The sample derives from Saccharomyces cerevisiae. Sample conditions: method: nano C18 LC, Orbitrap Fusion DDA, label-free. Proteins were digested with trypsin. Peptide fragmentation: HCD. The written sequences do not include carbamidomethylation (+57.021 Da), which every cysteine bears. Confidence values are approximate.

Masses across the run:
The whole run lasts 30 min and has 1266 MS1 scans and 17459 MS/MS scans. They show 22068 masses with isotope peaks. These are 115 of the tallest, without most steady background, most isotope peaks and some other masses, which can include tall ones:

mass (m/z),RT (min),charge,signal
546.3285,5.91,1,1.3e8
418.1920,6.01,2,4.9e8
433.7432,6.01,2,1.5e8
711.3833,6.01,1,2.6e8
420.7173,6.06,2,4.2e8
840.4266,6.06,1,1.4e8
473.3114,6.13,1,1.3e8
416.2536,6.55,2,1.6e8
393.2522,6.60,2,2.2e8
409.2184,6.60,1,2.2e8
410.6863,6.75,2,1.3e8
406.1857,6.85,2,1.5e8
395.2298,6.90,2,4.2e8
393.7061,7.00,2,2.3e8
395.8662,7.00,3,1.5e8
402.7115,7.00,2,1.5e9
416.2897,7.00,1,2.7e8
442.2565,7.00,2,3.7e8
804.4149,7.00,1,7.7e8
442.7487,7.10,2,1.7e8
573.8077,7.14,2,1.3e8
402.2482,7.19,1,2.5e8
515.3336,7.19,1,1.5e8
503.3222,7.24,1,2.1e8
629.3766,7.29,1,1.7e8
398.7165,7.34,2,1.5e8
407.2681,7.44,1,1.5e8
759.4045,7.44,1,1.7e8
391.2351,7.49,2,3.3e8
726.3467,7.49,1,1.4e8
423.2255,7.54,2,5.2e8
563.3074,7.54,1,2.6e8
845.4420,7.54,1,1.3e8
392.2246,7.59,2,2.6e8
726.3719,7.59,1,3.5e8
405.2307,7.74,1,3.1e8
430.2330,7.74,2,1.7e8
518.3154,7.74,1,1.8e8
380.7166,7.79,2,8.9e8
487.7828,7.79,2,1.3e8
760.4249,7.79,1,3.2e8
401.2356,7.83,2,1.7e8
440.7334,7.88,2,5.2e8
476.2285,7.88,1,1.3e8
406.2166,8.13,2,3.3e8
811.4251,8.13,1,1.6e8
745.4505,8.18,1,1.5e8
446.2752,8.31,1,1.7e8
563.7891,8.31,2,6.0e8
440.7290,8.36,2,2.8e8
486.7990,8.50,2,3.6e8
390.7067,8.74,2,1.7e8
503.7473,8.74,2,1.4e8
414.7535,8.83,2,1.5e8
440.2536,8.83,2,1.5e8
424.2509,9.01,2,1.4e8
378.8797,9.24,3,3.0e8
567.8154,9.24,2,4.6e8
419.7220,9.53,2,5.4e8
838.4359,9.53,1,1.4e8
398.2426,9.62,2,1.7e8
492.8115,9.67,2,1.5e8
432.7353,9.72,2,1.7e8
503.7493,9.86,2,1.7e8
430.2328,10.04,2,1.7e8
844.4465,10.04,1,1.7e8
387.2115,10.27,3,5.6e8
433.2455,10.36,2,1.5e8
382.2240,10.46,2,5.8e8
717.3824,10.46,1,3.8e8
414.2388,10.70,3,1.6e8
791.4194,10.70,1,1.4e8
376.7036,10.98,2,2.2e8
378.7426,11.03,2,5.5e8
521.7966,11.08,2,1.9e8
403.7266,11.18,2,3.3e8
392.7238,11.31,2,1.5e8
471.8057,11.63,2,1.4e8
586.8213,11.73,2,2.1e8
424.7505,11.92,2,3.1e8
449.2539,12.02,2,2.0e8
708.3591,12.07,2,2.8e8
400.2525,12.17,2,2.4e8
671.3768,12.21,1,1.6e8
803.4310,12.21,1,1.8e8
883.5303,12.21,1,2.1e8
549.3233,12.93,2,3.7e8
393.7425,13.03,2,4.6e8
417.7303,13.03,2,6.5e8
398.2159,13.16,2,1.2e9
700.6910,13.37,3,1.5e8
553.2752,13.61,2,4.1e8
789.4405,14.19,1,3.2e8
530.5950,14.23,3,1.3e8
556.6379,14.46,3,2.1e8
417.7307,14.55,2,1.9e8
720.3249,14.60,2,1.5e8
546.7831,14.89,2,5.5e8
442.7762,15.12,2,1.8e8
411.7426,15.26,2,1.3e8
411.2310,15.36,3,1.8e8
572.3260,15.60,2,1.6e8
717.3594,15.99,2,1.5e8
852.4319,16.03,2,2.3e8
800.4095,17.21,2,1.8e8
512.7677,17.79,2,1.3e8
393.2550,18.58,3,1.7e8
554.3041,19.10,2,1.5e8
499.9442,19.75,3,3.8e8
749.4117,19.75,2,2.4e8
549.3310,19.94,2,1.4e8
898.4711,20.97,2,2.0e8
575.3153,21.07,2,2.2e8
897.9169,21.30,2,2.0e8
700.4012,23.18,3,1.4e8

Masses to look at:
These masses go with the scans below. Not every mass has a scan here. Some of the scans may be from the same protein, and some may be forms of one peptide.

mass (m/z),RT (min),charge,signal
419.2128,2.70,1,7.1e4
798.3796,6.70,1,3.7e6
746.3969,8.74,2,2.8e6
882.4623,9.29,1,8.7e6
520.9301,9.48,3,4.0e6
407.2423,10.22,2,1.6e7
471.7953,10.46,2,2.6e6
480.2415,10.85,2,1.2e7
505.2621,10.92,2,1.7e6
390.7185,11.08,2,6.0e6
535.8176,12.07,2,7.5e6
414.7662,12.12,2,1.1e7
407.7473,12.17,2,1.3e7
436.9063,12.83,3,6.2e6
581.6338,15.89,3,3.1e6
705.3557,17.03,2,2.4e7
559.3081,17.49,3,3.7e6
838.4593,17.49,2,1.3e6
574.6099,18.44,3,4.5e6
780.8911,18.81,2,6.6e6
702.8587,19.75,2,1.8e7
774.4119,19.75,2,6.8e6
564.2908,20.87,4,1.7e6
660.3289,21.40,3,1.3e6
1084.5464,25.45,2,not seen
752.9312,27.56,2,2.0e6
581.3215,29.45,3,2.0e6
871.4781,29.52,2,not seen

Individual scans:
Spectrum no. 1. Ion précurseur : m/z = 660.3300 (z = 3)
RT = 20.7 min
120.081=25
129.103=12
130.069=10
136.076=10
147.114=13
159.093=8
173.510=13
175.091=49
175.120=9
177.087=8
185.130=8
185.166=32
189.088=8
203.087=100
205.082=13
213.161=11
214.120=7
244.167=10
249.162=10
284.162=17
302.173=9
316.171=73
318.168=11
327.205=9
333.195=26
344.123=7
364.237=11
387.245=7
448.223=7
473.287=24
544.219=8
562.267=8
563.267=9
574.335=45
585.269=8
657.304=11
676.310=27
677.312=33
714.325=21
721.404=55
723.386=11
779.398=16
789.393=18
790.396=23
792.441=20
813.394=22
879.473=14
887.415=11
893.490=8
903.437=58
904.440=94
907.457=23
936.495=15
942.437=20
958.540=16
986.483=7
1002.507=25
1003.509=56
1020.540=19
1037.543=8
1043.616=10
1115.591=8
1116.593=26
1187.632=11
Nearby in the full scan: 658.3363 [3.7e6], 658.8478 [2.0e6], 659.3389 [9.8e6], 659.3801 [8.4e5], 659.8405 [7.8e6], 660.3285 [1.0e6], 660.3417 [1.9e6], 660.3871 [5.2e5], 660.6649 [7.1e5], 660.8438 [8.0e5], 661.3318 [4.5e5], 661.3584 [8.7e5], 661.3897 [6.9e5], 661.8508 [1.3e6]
Fragment annotation:
m/z 175.120: y1 +R
m/z 473.287: y4 +AQV
m/z 574.335: y5 +T
m/z 721.404: y6 +F
m/z 792.441: y7 +A
m/z 879.473: y8 +S
m/z 936.495: y9 +G
m/z 1037.543: y10 +T
m/z 544.219: b5
m/z 657.304: b6 +L
m/z 714.325: b7 +G
m/z 813.394: b8 +V
m/z 942.437: b9 +E
m/z 585.269: b12-H2O(2+)
m/z 448.223: internal FTAQ
m/z 120.081: imm. F
Likeliest peptide: DSGHFLGVETGSAFTAQVR
Estimated confidence: 99%

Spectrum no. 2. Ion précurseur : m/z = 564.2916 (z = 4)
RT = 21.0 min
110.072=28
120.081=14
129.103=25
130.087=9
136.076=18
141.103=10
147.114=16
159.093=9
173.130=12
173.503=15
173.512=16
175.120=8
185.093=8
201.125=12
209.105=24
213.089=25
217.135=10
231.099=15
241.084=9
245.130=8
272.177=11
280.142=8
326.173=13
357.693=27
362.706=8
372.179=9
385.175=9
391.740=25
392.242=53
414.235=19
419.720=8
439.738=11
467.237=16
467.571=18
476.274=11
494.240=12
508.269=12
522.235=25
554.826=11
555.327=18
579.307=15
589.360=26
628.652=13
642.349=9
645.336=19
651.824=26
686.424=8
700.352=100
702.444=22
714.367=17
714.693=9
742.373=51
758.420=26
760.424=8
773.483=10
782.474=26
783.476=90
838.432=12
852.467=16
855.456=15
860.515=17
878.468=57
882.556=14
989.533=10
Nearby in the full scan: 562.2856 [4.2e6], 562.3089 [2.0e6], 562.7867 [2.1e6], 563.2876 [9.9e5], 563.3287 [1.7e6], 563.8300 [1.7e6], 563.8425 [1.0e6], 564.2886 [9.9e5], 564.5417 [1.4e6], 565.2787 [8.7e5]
Fragment annotation:
m/z 147.114: y1 +K
m/z 878.468: y8
m/z 439.738: y8(2+)
m/z 651.824: y12(2+)
m/z 700.352: y13(2+) +P
m/z 467.237: y13(3+)
m/z 838.432: y15(2+) +YL
m/z 628.652: y17(3+) +HA
m/z 508.269: b4
m/z 579.307: b5 +A
m/z 742.373: b6 +Y
m/z 855.456: b7 +L
m/z 129.103: y1-H2O
m/z 130.087: y1-NH3
m/z 201.125: y2-NH3
m/z 272.177: a2
m/z 280.142: internal AHA
m/z 326.173: internal PDI
m/z 385.175: internal PSEA
m/z 522.235: internal PSEAH
m/z 110.072: imm. H
m/z 120.081: imm. F
m/z 136.076: imm. Y
m/z 159.093: imm. W
m/z 467.571: y13(3+) 13C
Likeliest peptide: LWAHAYLPSEAHPDIFTSAK
Estimated confidence: 90%

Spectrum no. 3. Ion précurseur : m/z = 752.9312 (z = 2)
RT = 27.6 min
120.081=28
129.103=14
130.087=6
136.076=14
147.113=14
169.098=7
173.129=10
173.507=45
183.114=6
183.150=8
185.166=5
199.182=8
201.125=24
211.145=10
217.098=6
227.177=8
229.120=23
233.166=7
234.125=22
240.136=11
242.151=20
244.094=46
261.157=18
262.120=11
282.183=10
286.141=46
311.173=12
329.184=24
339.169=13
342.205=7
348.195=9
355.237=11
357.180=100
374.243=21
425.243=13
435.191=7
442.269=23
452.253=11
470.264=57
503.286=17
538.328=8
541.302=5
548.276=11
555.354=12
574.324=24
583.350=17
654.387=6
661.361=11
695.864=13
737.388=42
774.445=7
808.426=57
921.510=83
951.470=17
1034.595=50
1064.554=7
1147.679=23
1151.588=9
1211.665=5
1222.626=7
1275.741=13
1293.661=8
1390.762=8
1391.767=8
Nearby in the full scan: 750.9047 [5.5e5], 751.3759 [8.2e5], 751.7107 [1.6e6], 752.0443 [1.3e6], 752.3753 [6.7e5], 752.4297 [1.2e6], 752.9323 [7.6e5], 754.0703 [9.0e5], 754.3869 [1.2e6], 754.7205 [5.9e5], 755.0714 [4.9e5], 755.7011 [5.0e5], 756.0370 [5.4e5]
Fragment annotation:
m/z 147.113: y1 +K
m/z 435.191: y3 +CQ
m/z 548.276: y4 +L
m/z 661.361: y5 +L
m/z 774.445: y6 +L
m/z 1391.767: y11
m/z 261.157: b2 +LF
m/z 503.286: b4 +EI
m/z 129.103: y1-H2O
m/z 130.087: y1-NH3
m/z 233.166: a2
m/z 120.081: imm. F
Likeliest peptide: LFEILDLLLCQK
Estimated confidence: 90%
Competing matches: IDGALILAYAELNK picked at isotope +1 - 10%
More than one peptide fits the precursor and some of the fragments.

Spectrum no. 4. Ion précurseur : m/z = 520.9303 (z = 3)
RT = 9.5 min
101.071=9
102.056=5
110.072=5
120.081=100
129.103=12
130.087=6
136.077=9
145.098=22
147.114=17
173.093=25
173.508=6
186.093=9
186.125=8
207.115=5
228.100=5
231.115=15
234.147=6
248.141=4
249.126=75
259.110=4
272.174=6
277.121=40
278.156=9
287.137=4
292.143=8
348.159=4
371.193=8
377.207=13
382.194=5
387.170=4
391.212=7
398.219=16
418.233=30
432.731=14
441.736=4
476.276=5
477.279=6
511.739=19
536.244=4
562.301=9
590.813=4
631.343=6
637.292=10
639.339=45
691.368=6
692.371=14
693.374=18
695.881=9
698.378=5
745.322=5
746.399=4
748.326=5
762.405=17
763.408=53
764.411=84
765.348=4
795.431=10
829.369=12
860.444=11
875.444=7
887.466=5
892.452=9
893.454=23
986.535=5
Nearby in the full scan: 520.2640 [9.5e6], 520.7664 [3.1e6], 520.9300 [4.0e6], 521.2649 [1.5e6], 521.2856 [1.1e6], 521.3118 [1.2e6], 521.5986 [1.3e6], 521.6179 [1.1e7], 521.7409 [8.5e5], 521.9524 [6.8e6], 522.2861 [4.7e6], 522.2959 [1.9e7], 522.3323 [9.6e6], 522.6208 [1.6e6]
Fragment annotation:
m/z 147.114: y1 +K
m/z 698.378: b7
m/z 129.103: y1-H2O
m/z 130.087: y1-NH3
m/z 102.056: imm. E
Likeliest peptide: NILNVSGGTWEENK
Estimated confidence: 60%
Competing matches: something else - 40%

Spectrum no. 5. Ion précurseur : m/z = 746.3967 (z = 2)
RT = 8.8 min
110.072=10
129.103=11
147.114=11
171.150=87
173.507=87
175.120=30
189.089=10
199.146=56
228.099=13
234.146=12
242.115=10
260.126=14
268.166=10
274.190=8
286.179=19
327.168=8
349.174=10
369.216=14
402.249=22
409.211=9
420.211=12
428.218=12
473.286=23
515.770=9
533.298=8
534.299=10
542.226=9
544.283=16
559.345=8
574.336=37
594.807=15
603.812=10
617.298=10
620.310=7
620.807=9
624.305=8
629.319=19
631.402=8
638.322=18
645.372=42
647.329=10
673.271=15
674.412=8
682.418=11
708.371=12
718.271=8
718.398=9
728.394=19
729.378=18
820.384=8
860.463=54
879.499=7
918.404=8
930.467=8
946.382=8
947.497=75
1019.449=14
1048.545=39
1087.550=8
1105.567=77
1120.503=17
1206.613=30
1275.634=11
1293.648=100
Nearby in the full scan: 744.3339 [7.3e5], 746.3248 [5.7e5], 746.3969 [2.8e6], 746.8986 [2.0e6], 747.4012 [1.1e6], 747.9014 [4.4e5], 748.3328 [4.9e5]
Fragment annotation:
m/z 175.120: y1 +R
m/z 274.190: y2 +V
m/z 402.249: y4 +GA
m/z 473.286: y5 +A
m/z 574.336: y6 +T
m/z 645.372: y7 +A
m/z 860.463: y9 +NT
m/z 947.497: y10 +S
m/z 1048.545: y11 +T
m/z 1105.567: y12 +G
m/z 1206.613: y13 +T
m/z 603.812: y13(2+)
m/z 1293.648: y14 +S
m/z 647.329: y14(2+)
m/z 199.146: b2 +VV
m/z 286.179: b3 +S
m/z 930.467: y10-NH3
m/z 515.770: y11-H2O(2+)
m/z 1087.550: y12-H2O
m/z 544.283: y12-H2O(2+)
m/z 594.807: y13-H2O(2+)
m/z 1275.634: y14-H2O
m/z 638.322: y14-H2O(2+)
m/z 268.166: b3-H2O
m/z 369.216: b4-H2O
m/z 171.150: a2
m/z 189.089: internal ST
m/z 242.115: internal TGT-H2O
m/z 260.126: internal TGT
Likeliest peptide: VVSTGTSNTATAGAVR
Estimated confidence: 99%

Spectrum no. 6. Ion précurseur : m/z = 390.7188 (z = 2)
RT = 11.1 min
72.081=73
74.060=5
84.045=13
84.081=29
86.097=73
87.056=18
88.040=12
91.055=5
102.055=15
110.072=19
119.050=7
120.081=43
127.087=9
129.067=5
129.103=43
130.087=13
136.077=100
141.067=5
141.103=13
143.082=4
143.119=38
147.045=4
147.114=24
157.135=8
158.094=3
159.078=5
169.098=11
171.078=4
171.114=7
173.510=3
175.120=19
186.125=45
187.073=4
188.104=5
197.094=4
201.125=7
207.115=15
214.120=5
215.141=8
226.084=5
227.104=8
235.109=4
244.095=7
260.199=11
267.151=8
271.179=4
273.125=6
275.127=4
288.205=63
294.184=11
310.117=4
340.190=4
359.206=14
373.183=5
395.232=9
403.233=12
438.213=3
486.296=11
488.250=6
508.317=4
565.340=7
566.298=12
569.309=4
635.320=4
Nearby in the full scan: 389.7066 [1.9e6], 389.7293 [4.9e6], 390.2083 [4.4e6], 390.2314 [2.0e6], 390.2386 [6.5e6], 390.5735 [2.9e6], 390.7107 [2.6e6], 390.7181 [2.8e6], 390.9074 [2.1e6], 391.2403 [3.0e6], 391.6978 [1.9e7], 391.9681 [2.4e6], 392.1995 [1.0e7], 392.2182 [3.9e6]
Fragment annotation:
m/z 147.114: y1 +K
m/z 294.184: y2 +F
m/z 395.232: y3 +T
m/z 508.317: y4 +L
m/z 565.340: y5 +G
m/z 129.103: y1-H2O
m/z 130.087: y1-NH3
m/z 87.056: a1
m/z 188.104: a2
m/z 74.060: imm. T
m/z 84.081: imm. K-NH3
m/z 86.097: imm. L/I
m/z 120.081: imm. F
Likeliest peptide: NTGLTFK
Estimated confidence: 98%

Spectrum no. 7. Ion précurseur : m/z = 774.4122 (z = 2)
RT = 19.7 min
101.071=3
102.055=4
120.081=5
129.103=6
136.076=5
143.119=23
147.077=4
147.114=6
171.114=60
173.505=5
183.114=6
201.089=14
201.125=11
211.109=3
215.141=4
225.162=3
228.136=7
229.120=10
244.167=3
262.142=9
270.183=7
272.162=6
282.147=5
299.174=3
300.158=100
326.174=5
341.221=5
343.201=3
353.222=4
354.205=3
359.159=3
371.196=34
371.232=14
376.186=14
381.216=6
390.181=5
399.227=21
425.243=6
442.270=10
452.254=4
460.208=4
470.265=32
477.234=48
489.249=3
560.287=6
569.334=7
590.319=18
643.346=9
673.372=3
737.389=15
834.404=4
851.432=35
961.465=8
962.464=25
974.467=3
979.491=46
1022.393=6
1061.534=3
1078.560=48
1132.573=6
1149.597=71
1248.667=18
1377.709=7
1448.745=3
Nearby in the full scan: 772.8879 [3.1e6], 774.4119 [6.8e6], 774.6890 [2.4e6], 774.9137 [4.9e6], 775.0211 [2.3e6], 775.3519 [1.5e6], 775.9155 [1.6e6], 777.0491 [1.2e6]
Fragment annotation:
m/z 147.114: y1 +K
m/z 262.142: y2 +D
m/z 376.186: y3 +N
m/z 477.234: y4 +T
m/z 590.319: y5 +I
m/z 737.389: y6 +F
m/z 851.432: y7 +N
m/z 979.491: y8 +Q
m/z 1078.560: y9 +V
m/z 1149.597: y10 +A
m/z 1248.667: y11 +V
m/z 1377.709: y12 +E
m/z 1448.745: y13 +A
m/z 171.114: b2 +VA
m/z 300.158: b3 +E
m/z 399.227: b4 +V
m/z 470.265: b5 +A
m/z 569.334: b6 +V
m/z 129.103: y1-H2O
m/z 359.159: y3-NH3
m/z 460.208: y4-NH3
m/z 834.404: y7-NH3
m/z 962.464: y8-NH3
m/z 1061.534: y9-NH3
m/z 1132.573: y10-NH3
m/z 282.147: b3-H2O
m/z 381.216: b4-H2O
m/z 452.254: b5-H2O
m/z 143.119: a2
m/z 272.162: a3
m/z 371.232: a4
m/z 442.270: a5
m/z 201.089: internal AE
m/z 201.125: internal EV-CO
m/z 211.109: internal EV-H2O
m/z 215.141: internal IT
m/z 228.136: internal VQ
m/z 229.120: internal EV
m/z 270.183: internal VAV
m/z 299.174: internal AVQ
m/z 371.196: internal AEVA
m/z 390.181: internal QNF
m/z 489.249: internal VQNF
m/z 101.071: imm. Q
m/z 102.055: imm. E
m/z 120.081: imm. F
Likeliest peptide: VAEVAVQNFITNDK
Estimated confidence: 99%

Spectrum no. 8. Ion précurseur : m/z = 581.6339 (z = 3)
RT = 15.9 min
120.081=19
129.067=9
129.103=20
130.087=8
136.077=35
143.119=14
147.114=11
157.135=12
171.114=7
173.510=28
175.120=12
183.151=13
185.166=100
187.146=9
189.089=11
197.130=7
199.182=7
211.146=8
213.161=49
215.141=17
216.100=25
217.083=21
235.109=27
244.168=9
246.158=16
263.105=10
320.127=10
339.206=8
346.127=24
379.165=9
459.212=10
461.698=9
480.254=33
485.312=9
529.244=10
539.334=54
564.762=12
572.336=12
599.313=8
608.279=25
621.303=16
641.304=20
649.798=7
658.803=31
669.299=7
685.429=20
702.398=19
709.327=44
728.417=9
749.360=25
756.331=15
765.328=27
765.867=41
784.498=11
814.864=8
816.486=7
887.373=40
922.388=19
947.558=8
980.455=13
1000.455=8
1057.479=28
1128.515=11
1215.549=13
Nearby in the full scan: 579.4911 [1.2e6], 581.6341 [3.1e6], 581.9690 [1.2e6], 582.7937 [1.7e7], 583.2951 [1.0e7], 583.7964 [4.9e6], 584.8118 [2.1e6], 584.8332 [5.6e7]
Fragment annotation:
m/z 175.120: y1 +R
m/z 246.158: y2 +A
m/z 641.304: y5 +HEE
m/z 756.331: y6 +D
m/z 887.373: y7 +M
m/z 1000.455: y8 +I
m/z 1057.479: y9 +G
m/z 529.244: y9(2+)
m/z 1128.515: y10 +A
m/z 564.762: y10(2+)
m/z 1215.549: y11 +S
m/z 608.279: y11(2+)
m/z 658.803: y12(2+) +T
m/z 709.327: y13(2+) +T
m/z 765.867: y14(2+) +L
m/z 213.161: b2 +VI
m/z 649.798: y12-H2O(2+)
m/z 185.166: a2
m/z 129.067: internal AG
m/z 143.119: internal GI-CO
m/z 171.114: internal GI
m/z 187.146: internal LT-CO
m/z 189.089: internal TS
m/z 197.130: internal LT-H2O
m/z 215.141: internal LT
m/z 216.100: internal SAG
Likeliest peptide: VILTTSAGIMDHEEAR
Estimated confidence: 99%

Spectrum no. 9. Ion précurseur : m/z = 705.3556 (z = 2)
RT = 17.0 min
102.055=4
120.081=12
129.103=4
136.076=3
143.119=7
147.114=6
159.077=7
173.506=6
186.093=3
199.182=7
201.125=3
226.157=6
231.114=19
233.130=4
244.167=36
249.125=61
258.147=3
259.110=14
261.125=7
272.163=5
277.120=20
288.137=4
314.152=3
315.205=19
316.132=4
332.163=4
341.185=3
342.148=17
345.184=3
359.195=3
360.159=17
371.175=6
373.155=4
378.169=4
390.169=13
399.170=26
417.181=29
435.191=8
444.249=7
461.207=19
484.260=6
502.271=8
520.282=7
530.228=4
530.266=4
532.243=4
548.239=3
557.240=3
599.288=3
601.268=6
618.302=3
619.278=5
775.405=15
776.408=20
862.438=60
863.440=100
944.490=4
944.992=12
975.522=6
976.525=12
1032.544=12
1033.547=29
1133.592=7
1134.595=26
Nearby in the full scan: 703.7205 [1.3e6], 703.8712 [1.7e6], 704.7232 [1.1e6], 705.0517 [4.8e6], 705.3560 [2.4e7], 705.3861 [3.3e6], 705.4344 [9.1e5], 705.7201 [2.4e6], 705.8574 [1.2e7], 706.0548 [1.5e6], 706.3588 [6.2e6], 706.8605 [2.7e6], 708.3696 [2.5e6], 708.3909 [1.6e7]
Fragment annotation:
m/z 147.114: y1 +K
m/z 244.167: y2 +P
m/z 315.205: y3 +A
m/z 444.249: y4 +E
m/z 775.405: y7 +APY
m/z 862.438: y8 +S
m/z 975.522: y9 +I
m/z 1032.544: y10 +G
m/z 1133.592: y11 +T
m/z 277.120: b2 +EF
m/z 378.169: b3 +T
m/z 435.191: b4 +G
m/z 129.103: y1-H2O
m/z 226.157: y2-H2O
m/z 259.110: b2-H2O
m/z 360.159: b3-H2O
m/z 417.181: b4-H2O
m/z 530.266: b5-H2O
m/z 102.055: a1
m/z 249.125: a2
m/z 159.077: internal TG
m/z 201.125: internal IS
m/z 233.130: internal PY-CO
m/z 258.147: internal GIS
m/z 261.125: internal PY
m/z 272.163: internal TGI
m/z 332.163: internal APY
m/z 359.195: internal TGIS
m/z 390.169: internal PYE
m/z 461.207: internal APYE
m/z 120.081: imm. F
m/z 136.076: imm. Y
Likeliest peptide: EFTGISAPYEAPK
Estimated confidence: 99%

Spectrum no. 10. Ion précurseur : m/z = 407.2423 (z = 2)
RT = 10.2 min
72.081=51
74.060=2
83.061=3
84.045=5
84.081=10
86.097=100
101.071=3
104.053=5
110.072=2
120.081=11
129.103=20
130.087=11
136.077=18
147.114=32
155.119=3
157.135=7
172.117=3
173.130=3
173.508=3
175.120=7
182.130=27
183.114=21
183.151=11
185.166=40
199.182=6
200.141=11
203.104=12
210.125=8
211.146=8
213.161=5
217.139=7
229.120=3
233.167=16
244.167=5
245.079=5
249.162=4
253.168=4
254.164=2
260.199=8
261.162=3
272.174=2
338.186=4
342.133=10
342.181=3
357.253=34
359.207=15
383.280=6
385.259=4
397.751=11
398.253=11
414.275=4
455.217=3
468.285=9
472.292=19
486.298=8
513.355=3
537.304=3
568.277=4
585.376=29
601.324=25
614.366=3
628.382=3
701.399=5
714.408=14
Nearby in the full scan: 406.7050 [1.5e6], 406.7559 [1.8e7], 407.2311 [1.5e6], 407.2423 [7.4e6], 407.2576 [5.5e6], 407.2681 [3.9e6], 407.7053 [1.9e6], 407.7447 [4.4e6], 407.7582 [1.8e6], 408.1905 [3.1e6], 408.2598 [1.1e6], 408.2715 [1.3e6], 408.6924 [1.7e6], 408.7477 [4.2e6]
Fragment annotation:
m/z 147.114: y1 +K
m/z 260.199: y2 +I
m/z 357.253: y3 +P
m/z 486.298: y4 +E
m/z 601.324: y5 +D
m/z 714.408: y6 +I
m/z 213.161: b2 +VI
m/z 129.103: y1-H2O
m/z 130.087: y1-NH3
m/z 468.285: y4-H2O
m/z 185.166: a2
m/z 183.151: internal PI-CO
m/z 211.146: internal PI
m/z 229.120: internal ID
m/z 245.079: internal DE
m/z 342.133: internal DEP
m/z 455.217: internal IDEP
m/z 72.081: imm. V
m/z 84.045: imm. E-H2O
m/z 84.081: imm. K-NH3
m/z 86.097: imm. L/I
Likeliest peptide: VIDEPIK
Estimated confidence: 99%

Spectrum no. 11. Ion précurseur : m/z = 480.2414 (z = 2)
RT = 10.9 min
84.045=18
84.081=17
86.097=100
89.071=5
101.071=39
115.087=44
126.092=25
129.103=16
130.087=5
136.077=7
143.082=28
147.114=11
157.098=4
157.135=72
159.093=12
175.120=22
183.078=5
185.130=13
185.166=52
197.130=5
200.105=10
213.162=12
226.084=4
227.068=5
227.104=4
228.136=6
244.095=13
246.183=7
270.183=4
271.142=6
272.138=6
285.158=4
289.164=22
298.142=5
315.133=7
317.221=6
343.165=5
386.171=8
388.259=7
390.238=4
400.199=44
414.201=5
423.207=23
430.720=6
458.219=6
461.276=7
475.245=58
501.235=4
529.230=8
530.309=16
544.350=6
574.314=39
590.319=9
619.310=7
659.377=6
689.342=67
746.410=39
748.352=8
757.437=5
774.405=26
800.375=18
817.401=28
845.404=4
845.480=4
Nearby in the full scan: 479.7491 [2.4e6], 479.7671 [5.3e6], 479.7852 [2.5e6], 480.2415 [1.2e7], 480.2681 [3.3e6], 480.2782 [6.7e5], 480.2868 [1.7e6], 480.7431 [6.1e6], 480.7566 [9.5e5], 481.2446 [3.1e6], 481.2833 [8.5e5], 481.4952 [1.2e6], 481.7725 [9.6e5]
Fragment annotation:
m/z 175.120: y1 +R
m/z 289.164: y2 +N
m/z 475.245: y3 +W
m/z 574.314: y4 +V
m/z 689.342: y5 +D
m/z 817.401: y6 +Q
m/z 143.082: b2 +AA
m/z 271.142: b3 +Q
m/z 386.171: b4 +D
m/z 272.138: y2-NH3
m/z 458.219: y3-NH3
m/z 800.375: y6-NH3
m/z 400.199: y6-H2O(2+)
m/z 115.087: a2
m/z 315.133: internal AQD
m/z 343.165: internal QDV
m/z 414.201: internal AQDV
m/z 84.045: imm. Q-NH3
m/z 101.071: imm. Q
m/z 159.093: imm. W
Likeliest peptide: AAQDVWNR
Estimated confidence: 99%
Apparently also in the isolation window: LVGVEAGSVK (2+, m/z 479.79): y1 147.114, b2 213.162, y2 246.183, b3 270.183, y4 390.238, y5 461.276, y6 590.319, y8 746.410, y9 845.480

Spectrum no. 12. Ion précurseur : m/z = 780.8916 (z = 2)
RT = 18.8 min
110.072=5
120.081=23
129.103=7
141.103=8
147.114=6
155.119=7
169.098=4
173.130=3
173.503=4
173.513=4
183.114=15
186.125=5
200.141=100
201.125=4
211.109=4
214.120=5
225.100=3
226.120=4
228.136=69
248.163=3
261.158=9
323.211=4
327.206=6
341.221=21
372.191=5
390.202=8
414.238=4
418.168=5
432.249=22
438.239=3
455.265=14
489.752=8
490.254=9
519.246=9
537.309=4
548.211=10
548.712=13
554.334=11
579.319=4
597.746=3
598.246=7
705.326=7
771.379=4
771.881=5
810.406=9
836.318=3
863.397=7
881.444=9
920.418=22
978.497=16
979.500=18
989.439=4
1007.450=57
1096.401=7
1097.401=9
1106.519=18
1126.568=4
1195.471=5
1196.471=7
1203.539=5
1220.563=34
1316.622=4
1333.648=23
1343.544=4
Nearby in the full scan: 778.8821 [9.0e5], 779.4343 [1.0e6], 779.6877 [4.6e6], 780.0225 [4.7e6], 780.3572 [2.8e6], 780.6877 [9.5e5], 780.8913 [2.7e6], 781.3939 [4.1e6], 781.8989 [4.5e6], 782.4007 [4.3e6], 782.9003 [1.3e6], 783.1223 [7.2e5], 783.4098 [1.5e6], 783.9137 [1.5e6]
Fragment annotation:
m/z 147.114: y1 +K
m/z 261.158: y2 +N
m/z 390.202: y3 +E
m/z 519.246: y4 +E
m/z 705.326: y5 +W
m/z 863.397: y7 +GT
m/z 920.418: y8 +G
m/z 1007.450: y9 +S
m/z 1106.519: y10 +V
m/z 1220.563: y11 +N
m/z 1333.648: y12 +L
m/z 228.136: b2 +NI
m/z 341.221: b3 +L
m/z 455.265: b4 +N
m/z 554.334: b5 +V
m/z 129.103: y1-H2O
m/z 372.191: y3-H2O
m/z 989.439: y9-H2O
m/z 1203.539: y11-NH3
m/z 1316.622: y12-NH3
m/z 211.109: b2-NH3
m/z 323.211: b3-H2O
m/z 438.239: b4-NH3
m/z 537.309: b5-NH3
m/z 200.141: a2
m/z 771.881: parent-H2O(2+)
m/z 186.125: internal NV-CO
m/z 214.120: internal NV
m/z 327.206: internal LNV
m/z 414.238: internal LNVS
Likeliest peptide: NILNVSGGTWEENK
Estimated confidence: 99%

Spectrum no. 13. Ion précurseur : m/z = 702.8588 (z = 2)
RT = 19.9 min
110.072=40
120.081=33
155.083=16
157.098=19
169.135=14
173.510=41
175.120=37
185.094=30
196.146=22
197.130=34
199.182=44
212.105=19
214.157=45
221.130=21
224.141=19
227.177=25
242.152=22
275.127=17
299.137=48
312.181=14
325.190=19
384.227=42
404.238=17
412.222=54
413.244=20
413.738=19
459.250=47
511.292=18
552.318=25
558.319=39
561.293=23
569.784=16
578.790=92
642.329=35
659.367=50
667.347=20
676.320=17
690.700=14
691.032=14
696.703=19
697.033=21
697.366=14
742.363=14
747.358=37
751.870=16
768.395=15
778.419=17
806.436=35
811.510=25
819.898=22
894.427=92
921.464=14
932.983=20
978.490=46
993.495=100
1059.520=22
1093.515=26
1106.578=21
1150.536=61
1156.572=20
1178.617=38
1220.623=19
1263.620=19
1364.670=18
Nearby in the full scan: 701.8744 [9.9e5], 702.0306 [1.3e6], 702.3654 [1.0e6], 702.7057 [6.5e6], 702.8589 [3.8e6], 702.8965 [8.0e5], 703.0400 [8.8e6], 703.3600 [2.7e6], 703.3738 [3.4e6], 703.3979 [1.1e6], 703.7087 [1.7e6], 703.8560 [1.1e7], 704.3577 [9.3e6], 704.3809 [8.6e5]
Fragment annotation:
m/z 561.293: y5
m/z 676.320: y6 +D
m/z 747.358: y7 +A
m/z 894.427: y8 +F
m/z 993.495: y9 +V
m/z 1106.578: y10 +I
m/z 1220.623: y11 +N
m/z 185.094: b2 +SP
m/z 299.137: b3 +N
m/z 412.222: b4 +I
m/z 511.292: b5 +V
m/z 157.098: a2
m/z 384.227: a4
m/z 325.190: internal PNI
m/z 120.081: imm. F
Likeliest peptide: SPNIVFADADLDK
Estimated confidence: 99%

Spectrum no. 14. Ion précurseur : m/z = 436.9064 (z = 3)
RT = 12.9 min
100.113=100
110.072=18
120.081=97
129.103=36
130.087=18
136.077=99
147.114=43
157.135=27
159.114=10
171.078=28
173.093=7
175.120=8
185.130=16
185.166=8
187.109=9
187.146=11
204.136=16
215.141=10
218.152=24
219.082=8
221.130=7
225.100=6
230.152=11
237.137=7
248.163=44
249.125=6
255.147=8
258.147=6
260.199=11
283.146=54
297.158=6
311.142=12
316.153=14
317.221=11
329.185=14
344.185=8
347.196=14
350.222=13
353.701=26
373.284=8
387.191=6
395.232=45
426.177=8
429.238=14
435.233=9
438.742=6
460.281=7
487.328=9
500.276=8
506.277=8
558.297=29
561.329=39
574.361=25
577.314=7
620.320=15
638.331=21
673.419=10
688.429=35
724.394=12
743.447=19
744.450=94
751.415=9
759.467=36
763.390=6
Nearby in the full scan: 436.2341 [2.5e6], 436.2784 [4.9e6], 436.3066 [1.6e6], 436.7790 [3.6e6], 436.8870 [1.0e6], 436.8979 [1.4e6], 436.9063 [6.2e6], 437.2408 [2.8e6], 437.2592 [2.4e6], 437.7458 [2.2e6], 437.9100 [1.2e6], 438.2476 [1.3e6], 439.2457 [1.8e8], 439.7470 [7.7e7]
Fragment annotation:
m/z 147.114: y1 +K
m/z 248.163: y2 +T
m/z 395.232: y3 +F
m/z 558.297: y4 +Y
m/z 350.222: b3 +LVH
m/z 638.331: b6 +SSN
m/z 751.415: b7 +L
m/z 129.103: y1-H2O
m/z 130.087: y1-NH3
m/z 230.152: y2-H2O
m/z 506.277: b5-H2O
m/z 620.320: b6-H2O
m/z 185.166: a2
m/z 426.177: internal HSSN
m/z 110.072: imm. H
m/z 120.081: imm. F
m/z 136.077: imm. Y
Likeliest peptide: LVHSSNLYFTK
Estimated confidence: 99%

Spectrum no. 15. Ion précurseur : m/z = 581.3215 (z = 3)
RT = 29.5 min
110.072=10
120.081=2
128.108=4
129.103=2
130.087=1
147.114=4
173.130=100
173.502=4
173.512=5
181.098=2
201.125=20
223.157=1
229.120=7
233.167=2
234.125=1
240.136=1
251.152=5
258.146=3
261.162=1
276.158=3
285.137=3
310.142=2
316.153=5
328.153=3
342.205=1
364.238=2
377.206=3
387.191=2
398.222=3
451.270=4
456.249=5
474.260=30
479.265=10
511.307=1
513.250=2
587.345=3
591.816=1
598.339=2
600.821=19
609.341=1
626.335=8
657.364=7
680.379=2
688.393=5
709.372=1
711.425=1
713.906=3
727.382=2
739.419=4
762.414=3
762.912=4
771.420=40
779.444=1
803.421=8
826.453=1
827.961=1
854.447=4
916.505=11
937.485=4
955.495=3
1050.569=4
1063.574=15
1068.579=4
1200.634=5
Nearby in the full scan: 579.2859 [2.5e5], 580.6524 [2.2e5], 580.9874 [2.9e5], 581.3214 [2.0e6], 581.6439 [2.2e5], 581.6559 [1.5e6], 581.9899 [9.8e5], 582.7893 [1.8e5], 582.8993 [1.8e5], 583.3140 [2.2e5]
Fragment annotation:
m/z 147.114: y1 +K
m/z 276.158: y2 +E
m/z 377.206: y3 +T
m/z 474.260: y4 +P
m/z 587.345: y5 +L
m/z 688.393: y6 +T
m/z 803.421: y7 +D
m/z 916.505: y8 +I
m/z 1063.574: y9 +F
m/z 1200.634: y10 +H
m/z 600.821: y10(2+)
m/z 657.364: y11(2+) +L
m/z 713.906: y12(2+) +I
m/z 771.420: y13(2+) +D
m/z 827.961: y14(2+) +I
m/z 201.125: b2 +SI
m/z 316.153: b3 +D
m/z 826.453: b7
m/z 129.103: y1-H2O
m/z 130.087: y1-NH3
m/z 258.146: y2-H2O
m/z 456.249: y4-H2O
m/z 229.120: y4-NH3(2+)
m/z 591.816: y10-H2O(2+)
m/z 762.414: y13-H2O(2+)
m/z 762.912: y13-NH3(2+)
m/z 173.130: a2
m/z 223.157: internal LH-CO
m/z 233.167: internal FI-CO
m/z 251.152: internal LH
m/z 261.162: internal FI
m/z 285.137: internal HF
m/z 310.142: internal PTE-H2O
m/z 328.153: internal PTE
m/z 342.205: internal IDI
m/z 364.238: internal ILH
m/z 398.222: internal LHF
m/z 479.265: internal DILH
m/z 511.307: internal ILHF
m/z 513.250: internal HFID
m/z 110.072: imm. H
m/z 120.081: imm. F
Likeliest peptide: SIDILHFIDTLPTEK
Estimated confidence: 99%

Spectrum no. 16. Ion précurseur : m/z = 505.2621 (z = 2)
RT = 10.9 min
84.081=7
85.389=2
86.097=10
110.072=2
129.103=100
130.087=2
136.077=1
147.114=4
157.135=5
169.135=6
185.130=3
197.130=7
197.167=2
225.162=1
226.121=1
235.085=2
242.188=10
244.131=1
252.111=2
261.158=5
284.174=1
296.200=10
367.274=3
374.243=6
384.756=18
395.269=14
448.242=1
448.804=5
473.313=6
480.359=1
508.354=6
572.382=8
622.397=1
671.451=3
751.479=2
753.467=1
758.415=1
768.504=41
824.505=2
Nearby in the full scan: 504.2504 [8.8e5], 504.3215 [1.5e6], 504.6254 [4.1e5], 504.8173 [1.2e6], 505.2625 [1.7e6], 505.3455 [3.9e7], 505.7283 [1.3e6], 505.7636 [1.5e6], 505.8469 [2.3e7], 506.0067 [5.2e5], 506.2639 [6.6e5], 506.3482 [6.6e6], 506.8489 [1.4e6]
Fragment annotation:
m/z 147.114: y1 +K
m/z 758.415: y6
m/z 448.242: y7(2+) +H
m/z 252.111: b2 +NH
m/z 129.103: y1-H2O
m/z 130.087: y1-NH3
m/z 242.188: y2-H2O
m/z 235.085: b2-NH3
m/z 84.081: imm. K-NH3
m/z 86.097: imm. L/I
m/z 110.072: imm. H
m/z 136.077: imm. Y
Likeliest peptide: NHFTYSIK
Estimated confidence: 90%

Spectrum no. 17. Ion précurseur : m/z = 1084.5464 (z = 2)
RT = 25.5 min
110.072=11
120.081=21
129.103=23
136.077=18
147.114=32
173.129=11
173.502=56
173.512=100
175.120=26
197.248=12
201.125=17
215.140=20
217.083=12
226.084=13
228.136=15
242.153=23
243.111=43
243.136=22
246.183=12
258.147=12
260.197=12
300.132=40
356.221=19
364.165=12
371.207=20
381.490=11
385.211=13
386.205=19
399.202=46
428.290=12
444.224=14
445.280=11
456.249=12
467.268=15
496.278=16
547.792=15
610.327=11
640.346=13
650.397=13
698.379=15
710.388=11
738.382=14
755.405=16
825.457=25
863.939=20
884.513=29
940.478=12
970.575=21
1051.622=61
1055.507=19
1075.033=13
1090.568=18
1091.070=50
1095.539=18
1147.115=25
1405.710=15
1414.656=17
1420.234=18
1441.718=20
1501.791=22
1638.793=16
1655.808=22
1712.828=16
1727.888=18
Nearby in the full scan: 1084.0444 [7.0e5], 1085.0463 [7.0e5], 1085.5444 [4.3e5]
Fragment annotation: none made
Likeliest peptide: none found

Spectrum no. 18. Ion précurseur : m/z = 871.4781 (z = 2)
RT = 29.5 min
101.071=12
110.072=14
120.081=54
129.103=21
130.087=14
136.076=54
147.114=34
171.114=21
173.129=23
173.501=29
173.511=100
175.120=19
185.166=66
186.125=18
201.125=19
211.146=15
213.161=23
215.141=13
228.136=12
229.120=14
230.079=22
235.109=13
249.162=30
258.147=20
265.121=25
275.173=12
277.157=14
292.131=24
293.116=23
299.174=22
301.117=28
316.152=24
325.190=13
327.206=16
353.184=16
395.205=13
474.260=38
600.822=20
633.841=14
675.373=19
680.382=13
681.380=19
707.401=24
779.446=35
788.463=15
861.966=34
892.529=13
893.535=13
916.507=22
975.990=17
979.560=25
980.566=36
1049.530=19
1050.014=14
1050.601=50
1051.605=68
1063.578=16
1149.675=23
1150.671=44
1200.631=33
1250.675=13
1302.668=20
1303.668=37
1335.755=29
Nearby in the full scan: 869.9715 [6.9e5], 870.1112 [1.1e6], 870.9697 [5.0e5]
The same neutral mass as scan 15, in a different charge state and at about the same time. Recurring here: scan 15's b2, b3, y1, y4, y8, y9, y10 and y10(2+).
Fragment annotation:
m/z 147.114: y1 +K
m/z 474.260: y4 +PTE
m/z 916.507: y8
m/z 1063.578: y9 +F
m/z 1200.631: y10 +H
m/z 600.822: y10(2+)
m/z 201.125: b2 +SI
m/z 316.152: b3 +D
m/z 129.103: y1-H2O
m/z 130.087: y1-NH3
m/z 258.147: y2-H2O
m/z 1250.675: b11-H2O
m/z 173.129: a2
m/z 110.072: imm. H
m/z 120.081: imm. F
Likeliest peptide: SIDILHFIDTLPTEK
Estimated confidence: 99%
Apparently also in the isolation window: EYLGQVASIVATIGYR (2+, m/z 870.48): y1 175.120, b2 293.116, y3 395.205, y6 680.382, y7 779.446, y8 892.529, y9 979.560, y10 1050.601, y11 1149.675

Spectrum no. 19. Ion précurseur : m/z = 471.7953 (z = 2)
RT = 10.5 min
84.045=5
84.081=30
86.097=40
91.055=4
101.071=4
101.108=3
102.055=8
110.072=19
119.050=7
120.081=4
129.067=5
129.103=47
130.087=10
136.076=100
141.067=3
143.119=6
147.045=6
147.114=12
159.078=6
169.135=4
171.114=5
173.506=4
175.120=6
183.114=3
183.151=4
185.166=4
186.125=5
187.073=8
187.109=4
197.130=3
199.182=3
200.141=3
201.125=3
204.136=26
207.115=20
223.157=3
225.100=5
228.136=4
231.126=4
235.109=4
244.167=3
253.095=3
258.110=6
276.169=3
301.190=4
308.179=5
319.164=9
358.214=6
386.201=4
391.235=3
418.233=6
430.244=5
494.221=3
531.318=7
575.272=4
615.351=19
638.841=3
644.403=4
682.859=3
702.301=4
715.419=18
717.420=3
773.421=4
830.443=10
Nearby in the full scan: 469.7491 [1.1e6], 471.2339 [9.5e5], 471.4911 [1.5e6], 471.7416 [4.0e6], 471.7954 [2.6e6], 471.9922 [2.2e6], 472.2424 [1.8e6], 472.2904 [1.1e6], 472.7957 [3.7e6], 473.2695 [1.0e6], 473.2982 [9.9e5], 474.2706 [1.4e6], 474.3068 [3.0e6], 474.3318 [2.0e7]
Fragment annotation:
m/z 147.114: y1 +K
m/z 244.167: y2 +P
m/z 301.190: y3 +G
m/z 715.419: y7
m/z 358.214: y7(2+)
m/z 129.103: y1-H2O
m/z 130.087: y1-NH3
m/z 101.108: a1
m/z 84.081: imm. K-NH3
m/z 120.081: imm. F
Likeliest peptide: KVPAFVGPK
Estimated confidence: 90%

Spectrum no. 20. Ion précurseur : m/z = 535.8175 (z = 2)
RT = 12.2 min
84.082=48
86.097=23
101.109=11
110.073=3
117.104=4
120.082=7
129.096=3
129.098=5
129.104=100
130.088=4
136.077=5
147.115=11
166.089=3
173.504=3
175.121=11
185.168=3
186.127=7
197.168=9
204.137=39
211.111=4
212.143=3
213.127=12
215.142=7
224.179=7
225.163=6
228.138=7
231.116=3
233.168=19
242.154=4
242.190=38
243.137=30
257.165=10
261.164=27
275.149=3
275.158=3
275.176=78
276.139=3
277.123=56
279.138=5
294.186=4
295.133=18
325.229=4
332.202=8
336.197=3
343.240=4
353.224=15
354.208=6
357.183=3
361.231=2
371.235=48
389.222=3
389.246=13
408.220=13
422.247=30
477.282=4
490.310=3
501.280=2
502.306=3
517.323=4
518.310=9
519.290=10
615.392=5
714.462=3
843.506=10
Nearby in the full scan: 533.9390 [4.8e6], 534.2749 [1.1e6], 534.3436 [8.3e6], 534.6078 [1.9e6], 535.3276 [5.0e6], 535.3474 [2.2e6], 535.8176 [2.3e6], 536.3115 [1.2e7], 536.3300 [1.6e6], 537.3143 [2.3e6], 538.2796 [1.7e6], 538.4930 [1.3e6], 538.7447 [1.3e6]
Fragment annotation:
m/z 147.115: y1 +K
m/z 502.306: y4 +NQI
m/z 615.392: y5 +I
m/z 714.462: y6 +V
m/z 843.506: y7 +E
m/z 228.138: b2 +VQ
m/z 357.183: b3 +E
m/z 129.104: y1-H2O
m/z 130.088: y1-NH3
m/z 242.190: y2-H2O
m/z 371.235: y3-NH3
m/z 477.282: y8-H2O(2+)
m/z 211.111: b2-NH3
m/z 84.082: imm. K-NH3
m/z 86.097: imm. L/I
m/z 101.109: imm. K
Likeliest peptide: VQEVINQIK
Estimated confidence: 98%

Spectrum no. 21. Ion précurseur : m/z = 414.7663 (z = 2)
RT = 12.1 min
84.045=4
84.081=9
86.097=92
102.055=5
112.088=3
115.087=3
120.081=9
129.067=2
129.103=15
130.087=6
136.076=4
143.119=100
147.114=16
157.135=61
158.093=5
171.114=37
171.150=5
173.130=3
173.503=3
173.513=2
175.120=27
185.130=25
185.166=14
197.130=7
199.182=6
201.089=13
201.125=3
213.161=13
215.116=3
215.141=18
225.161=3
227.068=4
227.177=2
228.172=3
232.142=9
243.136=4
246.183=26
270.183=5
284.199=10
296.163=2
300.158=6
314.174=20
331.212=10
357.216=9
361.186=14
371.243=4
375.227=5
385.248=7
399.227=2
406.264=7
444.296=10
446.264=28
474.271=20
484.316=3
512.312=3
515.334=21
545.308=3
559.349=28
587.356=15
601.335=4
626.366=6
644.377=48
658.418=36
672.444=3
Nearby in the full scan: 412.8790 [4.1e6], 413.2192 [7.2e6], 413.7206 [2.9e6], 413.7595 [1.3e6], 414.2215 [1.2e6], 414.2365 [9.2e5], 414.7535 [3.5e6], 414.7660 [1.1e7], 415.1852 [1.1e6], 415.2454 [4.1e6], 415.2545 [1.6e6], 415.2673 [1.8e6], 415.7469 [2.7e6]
Fragment annotation:
m/z 147.114: y1 +K
m/z 246.183: y2 +V
m/z 375.227: y3 +E
m/z 446.264: y4 +A
m/z 559.349: y5 +L
m/z 658.418: y6 +V
m/z 171.114: b2 +AV
m/z 270.183: b3 +V
m/z 129.103: y1-H2O
m/z 130.087: y1-NH3
m/z 228.172: y2-H2O
m/z 357.216: y3-H2O
m/z 143.119: a2
m/z 157.135: internal LA-CO
m/z 185.130: internal LA
m/z 185.166: internal VL-CO
m/z 201.089: internal AE
m/z 213.161: internal VL
m/z 284.199: internal VLA
m/z 296.163: internal LAE-H2O
m/z 300.158: internal AEV
m/z 314.174: internal LAE
m/z 84.045: imm. E-H2O
m/z 84.081: imm. K-NH3
m/z 86.097: imm. L/I
m/z 102.055: imm. E
Likeliest peptide: AVVLAEVK
Estimated confidence: 99%

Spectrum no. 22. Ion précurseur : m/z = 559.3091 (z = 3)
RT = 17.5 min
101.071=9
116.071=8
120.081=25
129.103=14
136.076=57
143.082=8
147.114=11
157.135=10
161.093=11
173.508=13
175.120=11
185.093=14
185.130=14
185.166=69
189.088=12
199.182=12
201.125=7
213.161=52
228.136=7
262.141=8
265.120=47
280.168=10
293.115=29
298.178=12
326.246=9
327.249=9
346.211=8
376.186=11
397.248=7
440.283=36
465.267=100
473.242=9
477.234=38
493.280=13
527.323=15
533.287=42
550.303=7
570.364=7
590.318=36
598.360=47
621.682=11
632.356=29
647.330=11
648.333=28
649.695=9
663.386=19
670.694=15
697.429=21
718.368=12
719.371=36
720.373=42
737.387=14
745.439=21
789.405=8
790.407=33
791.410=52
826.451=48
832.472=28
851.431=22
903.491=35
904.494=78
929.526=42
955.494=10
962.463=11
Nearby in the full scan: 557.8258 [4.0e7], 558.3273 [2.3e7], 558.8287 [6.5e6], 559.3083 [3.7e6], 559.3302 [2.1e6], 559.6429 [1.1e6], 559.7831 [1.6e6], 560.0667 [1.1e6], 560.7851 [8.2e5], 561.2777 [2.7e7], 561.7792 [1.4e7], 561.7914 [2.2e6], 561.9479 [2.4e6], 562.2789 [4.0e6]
Compared with scan 7, the neutral mass is about 128.10 Da heavier. Recurring here: scan 7's y1, y2, y3, y4, y5, y6 and y7. Shifted by that mass: that scan's b4 to 527.323 (b5 here), b5 to 598.360 (b6 here), b6 to 697.429 (b7 here).
Fragment annotation:
m/z 147.114: y1 +K
m/z 262.141: y2 +D
m/z 376.186: y3 +N
m/z 477.234: y4 +T
m/z 590.318: y5 +I
m/z 737.387: y6 +F
m/z 851.431: y7 +N
m/z 527.323: b5
m/z 598.360: b6 +A
m/z 697.429: b7 +V
m/z 129.103: y1-H2O
m/z 719.371: y6-H2O
m/z 962.463: y8-NH3
m/z 570.364: a6
m/z 101.071: imm. Q
m/z 120.081: imm. F
Likeliest peptide: KVAEVAVQNFITNDK
Estimated confidence: 99%

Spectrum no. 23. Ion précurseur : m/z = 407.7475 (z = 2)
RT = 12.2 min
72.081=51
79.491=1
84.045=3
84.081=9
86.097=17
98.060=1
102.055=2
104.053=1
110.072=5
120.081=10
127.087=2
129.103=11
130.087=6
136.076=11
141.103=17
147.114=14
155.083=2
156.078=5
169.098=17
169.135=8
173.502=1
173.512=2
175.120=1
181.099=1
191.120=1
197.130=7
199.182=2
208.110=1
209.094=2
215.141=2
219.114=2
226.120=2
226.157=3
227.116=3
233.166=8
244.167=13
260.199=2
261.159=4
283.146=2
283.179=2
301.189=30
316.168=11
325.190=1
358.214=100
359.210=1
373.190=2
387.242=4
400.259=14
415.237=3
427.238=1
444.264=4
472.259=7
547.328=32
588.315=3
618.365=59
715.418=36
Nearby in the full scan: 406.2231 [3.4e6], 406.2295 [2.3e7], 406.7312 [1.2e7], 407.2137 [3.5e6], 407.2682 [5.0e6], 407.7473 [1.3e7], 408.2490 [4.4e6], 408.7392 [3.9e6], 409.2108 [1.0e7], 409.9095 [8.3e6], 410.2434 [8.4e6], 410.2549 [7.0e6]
Compared with scan 19, the neutral mass is about 128.10 Da lighter. Shared peaks include that scan's y1, y2, y3, y7 and y7(2+).
Fragment annotation:
m/z 147.114: y1 +K
m/z 244.167: y2 +P
m/z 301.189: y3 +G
m/z 400.259: y4 +V
m/z 547.328: y5 +F
m/z 618.365: y6 +A
m/z 715.418: y7 +P
m/z 358.214: y7(2+)
m/z 197.130: b2 +VP
m/z 415.237: b4 +AF
m/z 129.103: y1-H2O
m/z 130.087: y1-NH3
m/z 226.157: y2-H2O
m/z 283.179: y3-H2O
m/z 169.135: a2
m/z 387.242: a4
m/z 127.087: internal GP-CO
m/z 141.103: internal PA-CO
m/z 155.083: internal GP
m/z 169.098: internal PA
m/z 191.120: internal AF-CO
m/z 219.114: internal AF
m/z 316.168: internal PAF
m/z 472.259: internal PAFVG
m/z 72.081: imm. V
m/z 84.081: imm. K-NH3
m/z 120.081: imm. F
Likeliest peptide: VPAFVGPK
Estimated confidence: 99%

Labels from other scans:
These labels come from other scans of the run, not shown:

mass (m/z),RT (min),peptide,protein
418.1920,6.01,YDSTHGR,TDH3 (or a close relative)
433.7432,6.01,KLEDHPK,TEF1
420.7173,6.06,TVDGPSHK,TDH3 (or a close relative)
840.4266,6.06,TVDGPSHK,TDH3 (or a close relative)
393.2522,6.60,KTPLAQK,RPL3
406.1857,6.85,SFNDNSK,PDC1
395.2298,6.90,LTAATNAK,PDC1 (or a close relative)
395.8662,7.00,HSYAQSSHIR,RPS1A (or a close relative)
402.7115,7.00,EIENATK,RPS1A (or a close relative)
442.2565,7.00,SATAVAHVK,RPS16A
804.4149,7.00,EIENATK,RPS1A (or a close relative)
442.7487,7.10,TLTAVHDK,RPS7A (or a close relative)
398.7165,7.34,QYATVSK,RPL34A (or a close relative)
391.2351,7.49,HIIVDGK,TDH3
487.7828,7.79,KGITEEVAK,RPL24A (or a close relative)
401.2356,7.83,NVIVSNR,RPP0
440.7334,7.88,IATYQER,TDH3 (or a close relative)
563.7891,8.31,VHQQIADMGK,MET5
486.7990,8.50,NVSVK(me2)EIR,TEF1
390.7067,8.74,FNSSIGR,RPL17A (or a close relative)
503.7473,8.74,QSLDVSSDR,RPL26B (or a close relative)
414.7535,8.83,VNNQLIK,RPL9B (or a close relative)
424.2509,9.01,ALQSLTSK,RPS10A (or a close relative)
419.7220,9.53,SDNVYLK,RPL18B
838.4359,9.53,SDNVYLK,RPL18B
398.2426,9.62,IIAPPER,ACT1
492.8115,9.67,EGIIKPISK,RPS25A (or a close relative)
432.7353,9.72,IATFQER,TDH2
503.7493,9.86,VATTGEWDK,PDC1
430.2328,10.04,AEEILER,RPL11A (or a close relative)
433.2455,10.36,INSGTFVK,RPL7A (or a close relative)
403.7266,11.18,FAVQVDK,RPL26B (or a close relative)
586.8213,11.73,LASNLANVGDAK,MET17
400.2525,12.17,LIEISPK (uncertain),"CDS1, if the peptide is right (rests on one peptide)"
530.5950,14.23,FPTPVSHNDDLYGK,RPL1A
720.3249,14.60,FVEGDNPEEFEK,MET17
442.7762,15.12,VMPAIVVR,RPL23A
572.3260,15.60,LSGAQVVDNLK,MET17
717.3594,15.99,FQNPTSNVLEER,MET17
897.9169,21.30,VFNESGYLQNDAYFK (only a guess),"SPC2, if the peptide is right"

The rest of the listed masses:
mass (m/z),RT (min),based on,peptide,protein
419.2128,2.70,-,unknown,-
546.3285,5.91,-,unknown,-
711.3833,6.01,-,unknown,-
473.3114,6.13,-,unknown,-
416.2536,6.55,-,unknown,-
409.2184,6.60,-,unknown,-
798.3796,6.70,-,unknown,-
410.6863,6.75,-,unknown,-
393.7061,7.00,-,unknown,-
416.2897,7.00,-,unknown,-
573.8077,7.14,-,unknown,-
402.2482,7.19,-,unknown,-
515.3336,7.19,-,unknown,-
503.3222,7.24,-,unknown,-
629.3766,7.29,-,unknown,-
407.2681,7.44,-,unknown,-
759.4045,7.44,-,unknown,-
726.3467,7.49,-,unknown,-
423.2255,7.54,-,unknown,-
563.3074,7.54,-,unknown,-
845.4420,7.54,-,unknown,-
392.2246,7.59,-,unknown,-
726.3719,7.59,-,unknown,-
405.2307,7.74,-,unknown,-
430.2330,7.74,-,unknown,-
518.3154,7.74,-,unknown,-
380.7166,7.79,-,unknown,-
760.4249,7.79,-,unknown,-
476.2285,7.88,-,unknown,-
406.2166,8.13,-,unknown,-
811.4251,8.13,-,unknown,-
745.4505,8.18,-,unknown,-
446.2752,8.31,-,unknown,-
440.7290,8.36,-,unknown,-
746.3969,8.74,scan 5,VVSTGTSNTATAGAVR,MGM101
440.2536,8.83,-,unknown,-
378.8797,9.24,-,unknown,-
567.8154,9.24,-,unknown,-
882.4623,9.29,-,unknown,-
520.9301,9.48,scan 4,NILNVSGGTWEENK (uncertain),"TRP3, if the peptide is right"
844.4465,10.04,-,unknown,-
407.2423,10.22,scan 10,VIDEPIK,FAS1
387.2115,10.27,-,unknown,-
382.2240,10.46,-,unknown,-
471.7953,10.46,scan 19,KVPAFVGPK,CAM1
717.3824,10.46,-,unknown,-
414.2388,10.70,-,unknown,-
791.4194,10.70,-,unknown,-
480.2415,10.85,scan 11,AAQDVWNR,FAS1
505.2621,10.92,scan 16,NHFTYSIK,ALD5
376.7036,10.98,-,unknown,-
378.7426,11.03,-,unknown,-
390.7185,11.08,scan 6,NTGLTFK,PRE4
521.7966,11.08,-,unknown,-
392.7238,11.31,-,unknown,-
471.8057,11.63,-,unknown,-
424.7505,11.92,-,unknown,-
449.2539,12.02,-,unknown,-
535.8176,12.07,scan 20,VQEVINQIK,ERG27
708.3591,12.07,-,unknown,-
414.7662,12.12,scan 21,AVVLAEVK,TRP3
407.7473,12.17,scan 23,VPAFVGPK,CAM1
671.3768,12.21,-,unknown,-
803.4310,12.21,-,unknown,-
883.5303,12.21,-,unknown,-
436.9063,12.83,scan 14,LVHSSNLYFTK,ARG8
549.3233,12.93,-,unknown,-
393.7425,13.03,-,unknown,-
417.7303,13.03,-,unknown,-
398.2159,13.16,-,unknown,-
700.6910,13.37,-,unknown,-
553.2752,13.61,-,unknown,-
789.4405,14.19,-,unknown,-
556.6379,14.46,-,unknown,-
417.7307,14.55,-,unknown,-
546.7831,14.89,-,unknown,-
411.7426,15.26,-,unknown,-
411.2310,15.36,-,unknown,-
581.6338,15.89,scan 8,VILTTSAGIMDHEEAR,RPS22A (or a close relative)
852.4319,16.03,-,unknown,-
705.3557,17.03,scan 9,EFTGISAPYEAPK,MET14
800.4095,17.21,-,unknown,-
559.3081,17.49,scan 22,KVAEVAVQNFITNDK,SUP45
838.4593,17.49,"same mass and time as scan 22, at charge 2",KVAEVAVQNFITNDK,SUP45
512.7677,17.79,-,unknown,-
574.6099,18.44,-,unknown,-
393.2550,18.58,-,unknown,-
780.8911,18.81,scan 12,NILNVSGGTWEENK,TRP3
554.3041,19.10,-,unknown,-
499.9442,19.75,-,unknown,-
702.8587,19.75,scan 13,SPNIVFADADLDK,ALD5
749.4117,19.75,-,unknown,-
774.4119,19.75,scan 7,VAEVAVQNFITNDK,SUP45
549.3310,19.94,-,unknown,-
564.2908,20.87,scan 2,LWAHAYLPSEAHPDIFTSAK,ARG8
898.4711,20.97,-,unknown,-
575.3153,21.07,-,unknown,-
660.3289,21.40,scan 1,DSGHFLGVETGSAFTAQVR,REE1
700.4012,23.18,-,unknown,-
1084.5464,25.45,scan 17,unknown,-
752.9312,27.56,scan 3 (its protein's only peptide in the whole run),LFEILDLLLCQK,MSN5 (rests on one peptide)
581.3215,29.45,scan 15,SIDILHFIDTLPTEK,YOR131C
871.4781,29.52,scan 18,SIDILHFIDTLPTEK,YOR131C

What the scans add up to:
- Scans 2 and 14: 2 peptides of Acetylornithine aminotransferase, mitochondrial (ARG8, P18544). These scans cover residues 83-93 and 257-276 of its 423 residues.
- Scans 7 and 22: 2 peptides of Eukaryotic peptide chain release factor subunit 1 (SUP45, P12385). These scans cover residues 201-215 of its 437 residues.
- Scans 10 and 11: 2 peptides of Fatty acid synthase subunit beta (FAS1, P07149). These scans cover residues 1065-1071 and 1686-1693 of its 2051 residues.
- Scans 12 and 21: 2 peptides of Multifunctional tryptophan biosynthesis protein (TRP3, P00937). These scans cover residues 196-209 and 268-275 of its 484 residues. Scan 4 may belong here too.
- Scans 13 and 16: 2 peptides of Aldehyde dehydrogenase 5, mitochondrial (ALD5, P40047). These scans cover residues 170-177 and 293-305 of its 520 residues.
- Scans 19 and 23: 2 peptides of Elongation factor 1-gamma 1 (CAM1, P29547). These scans cover residues 48-56 of its 415 residues.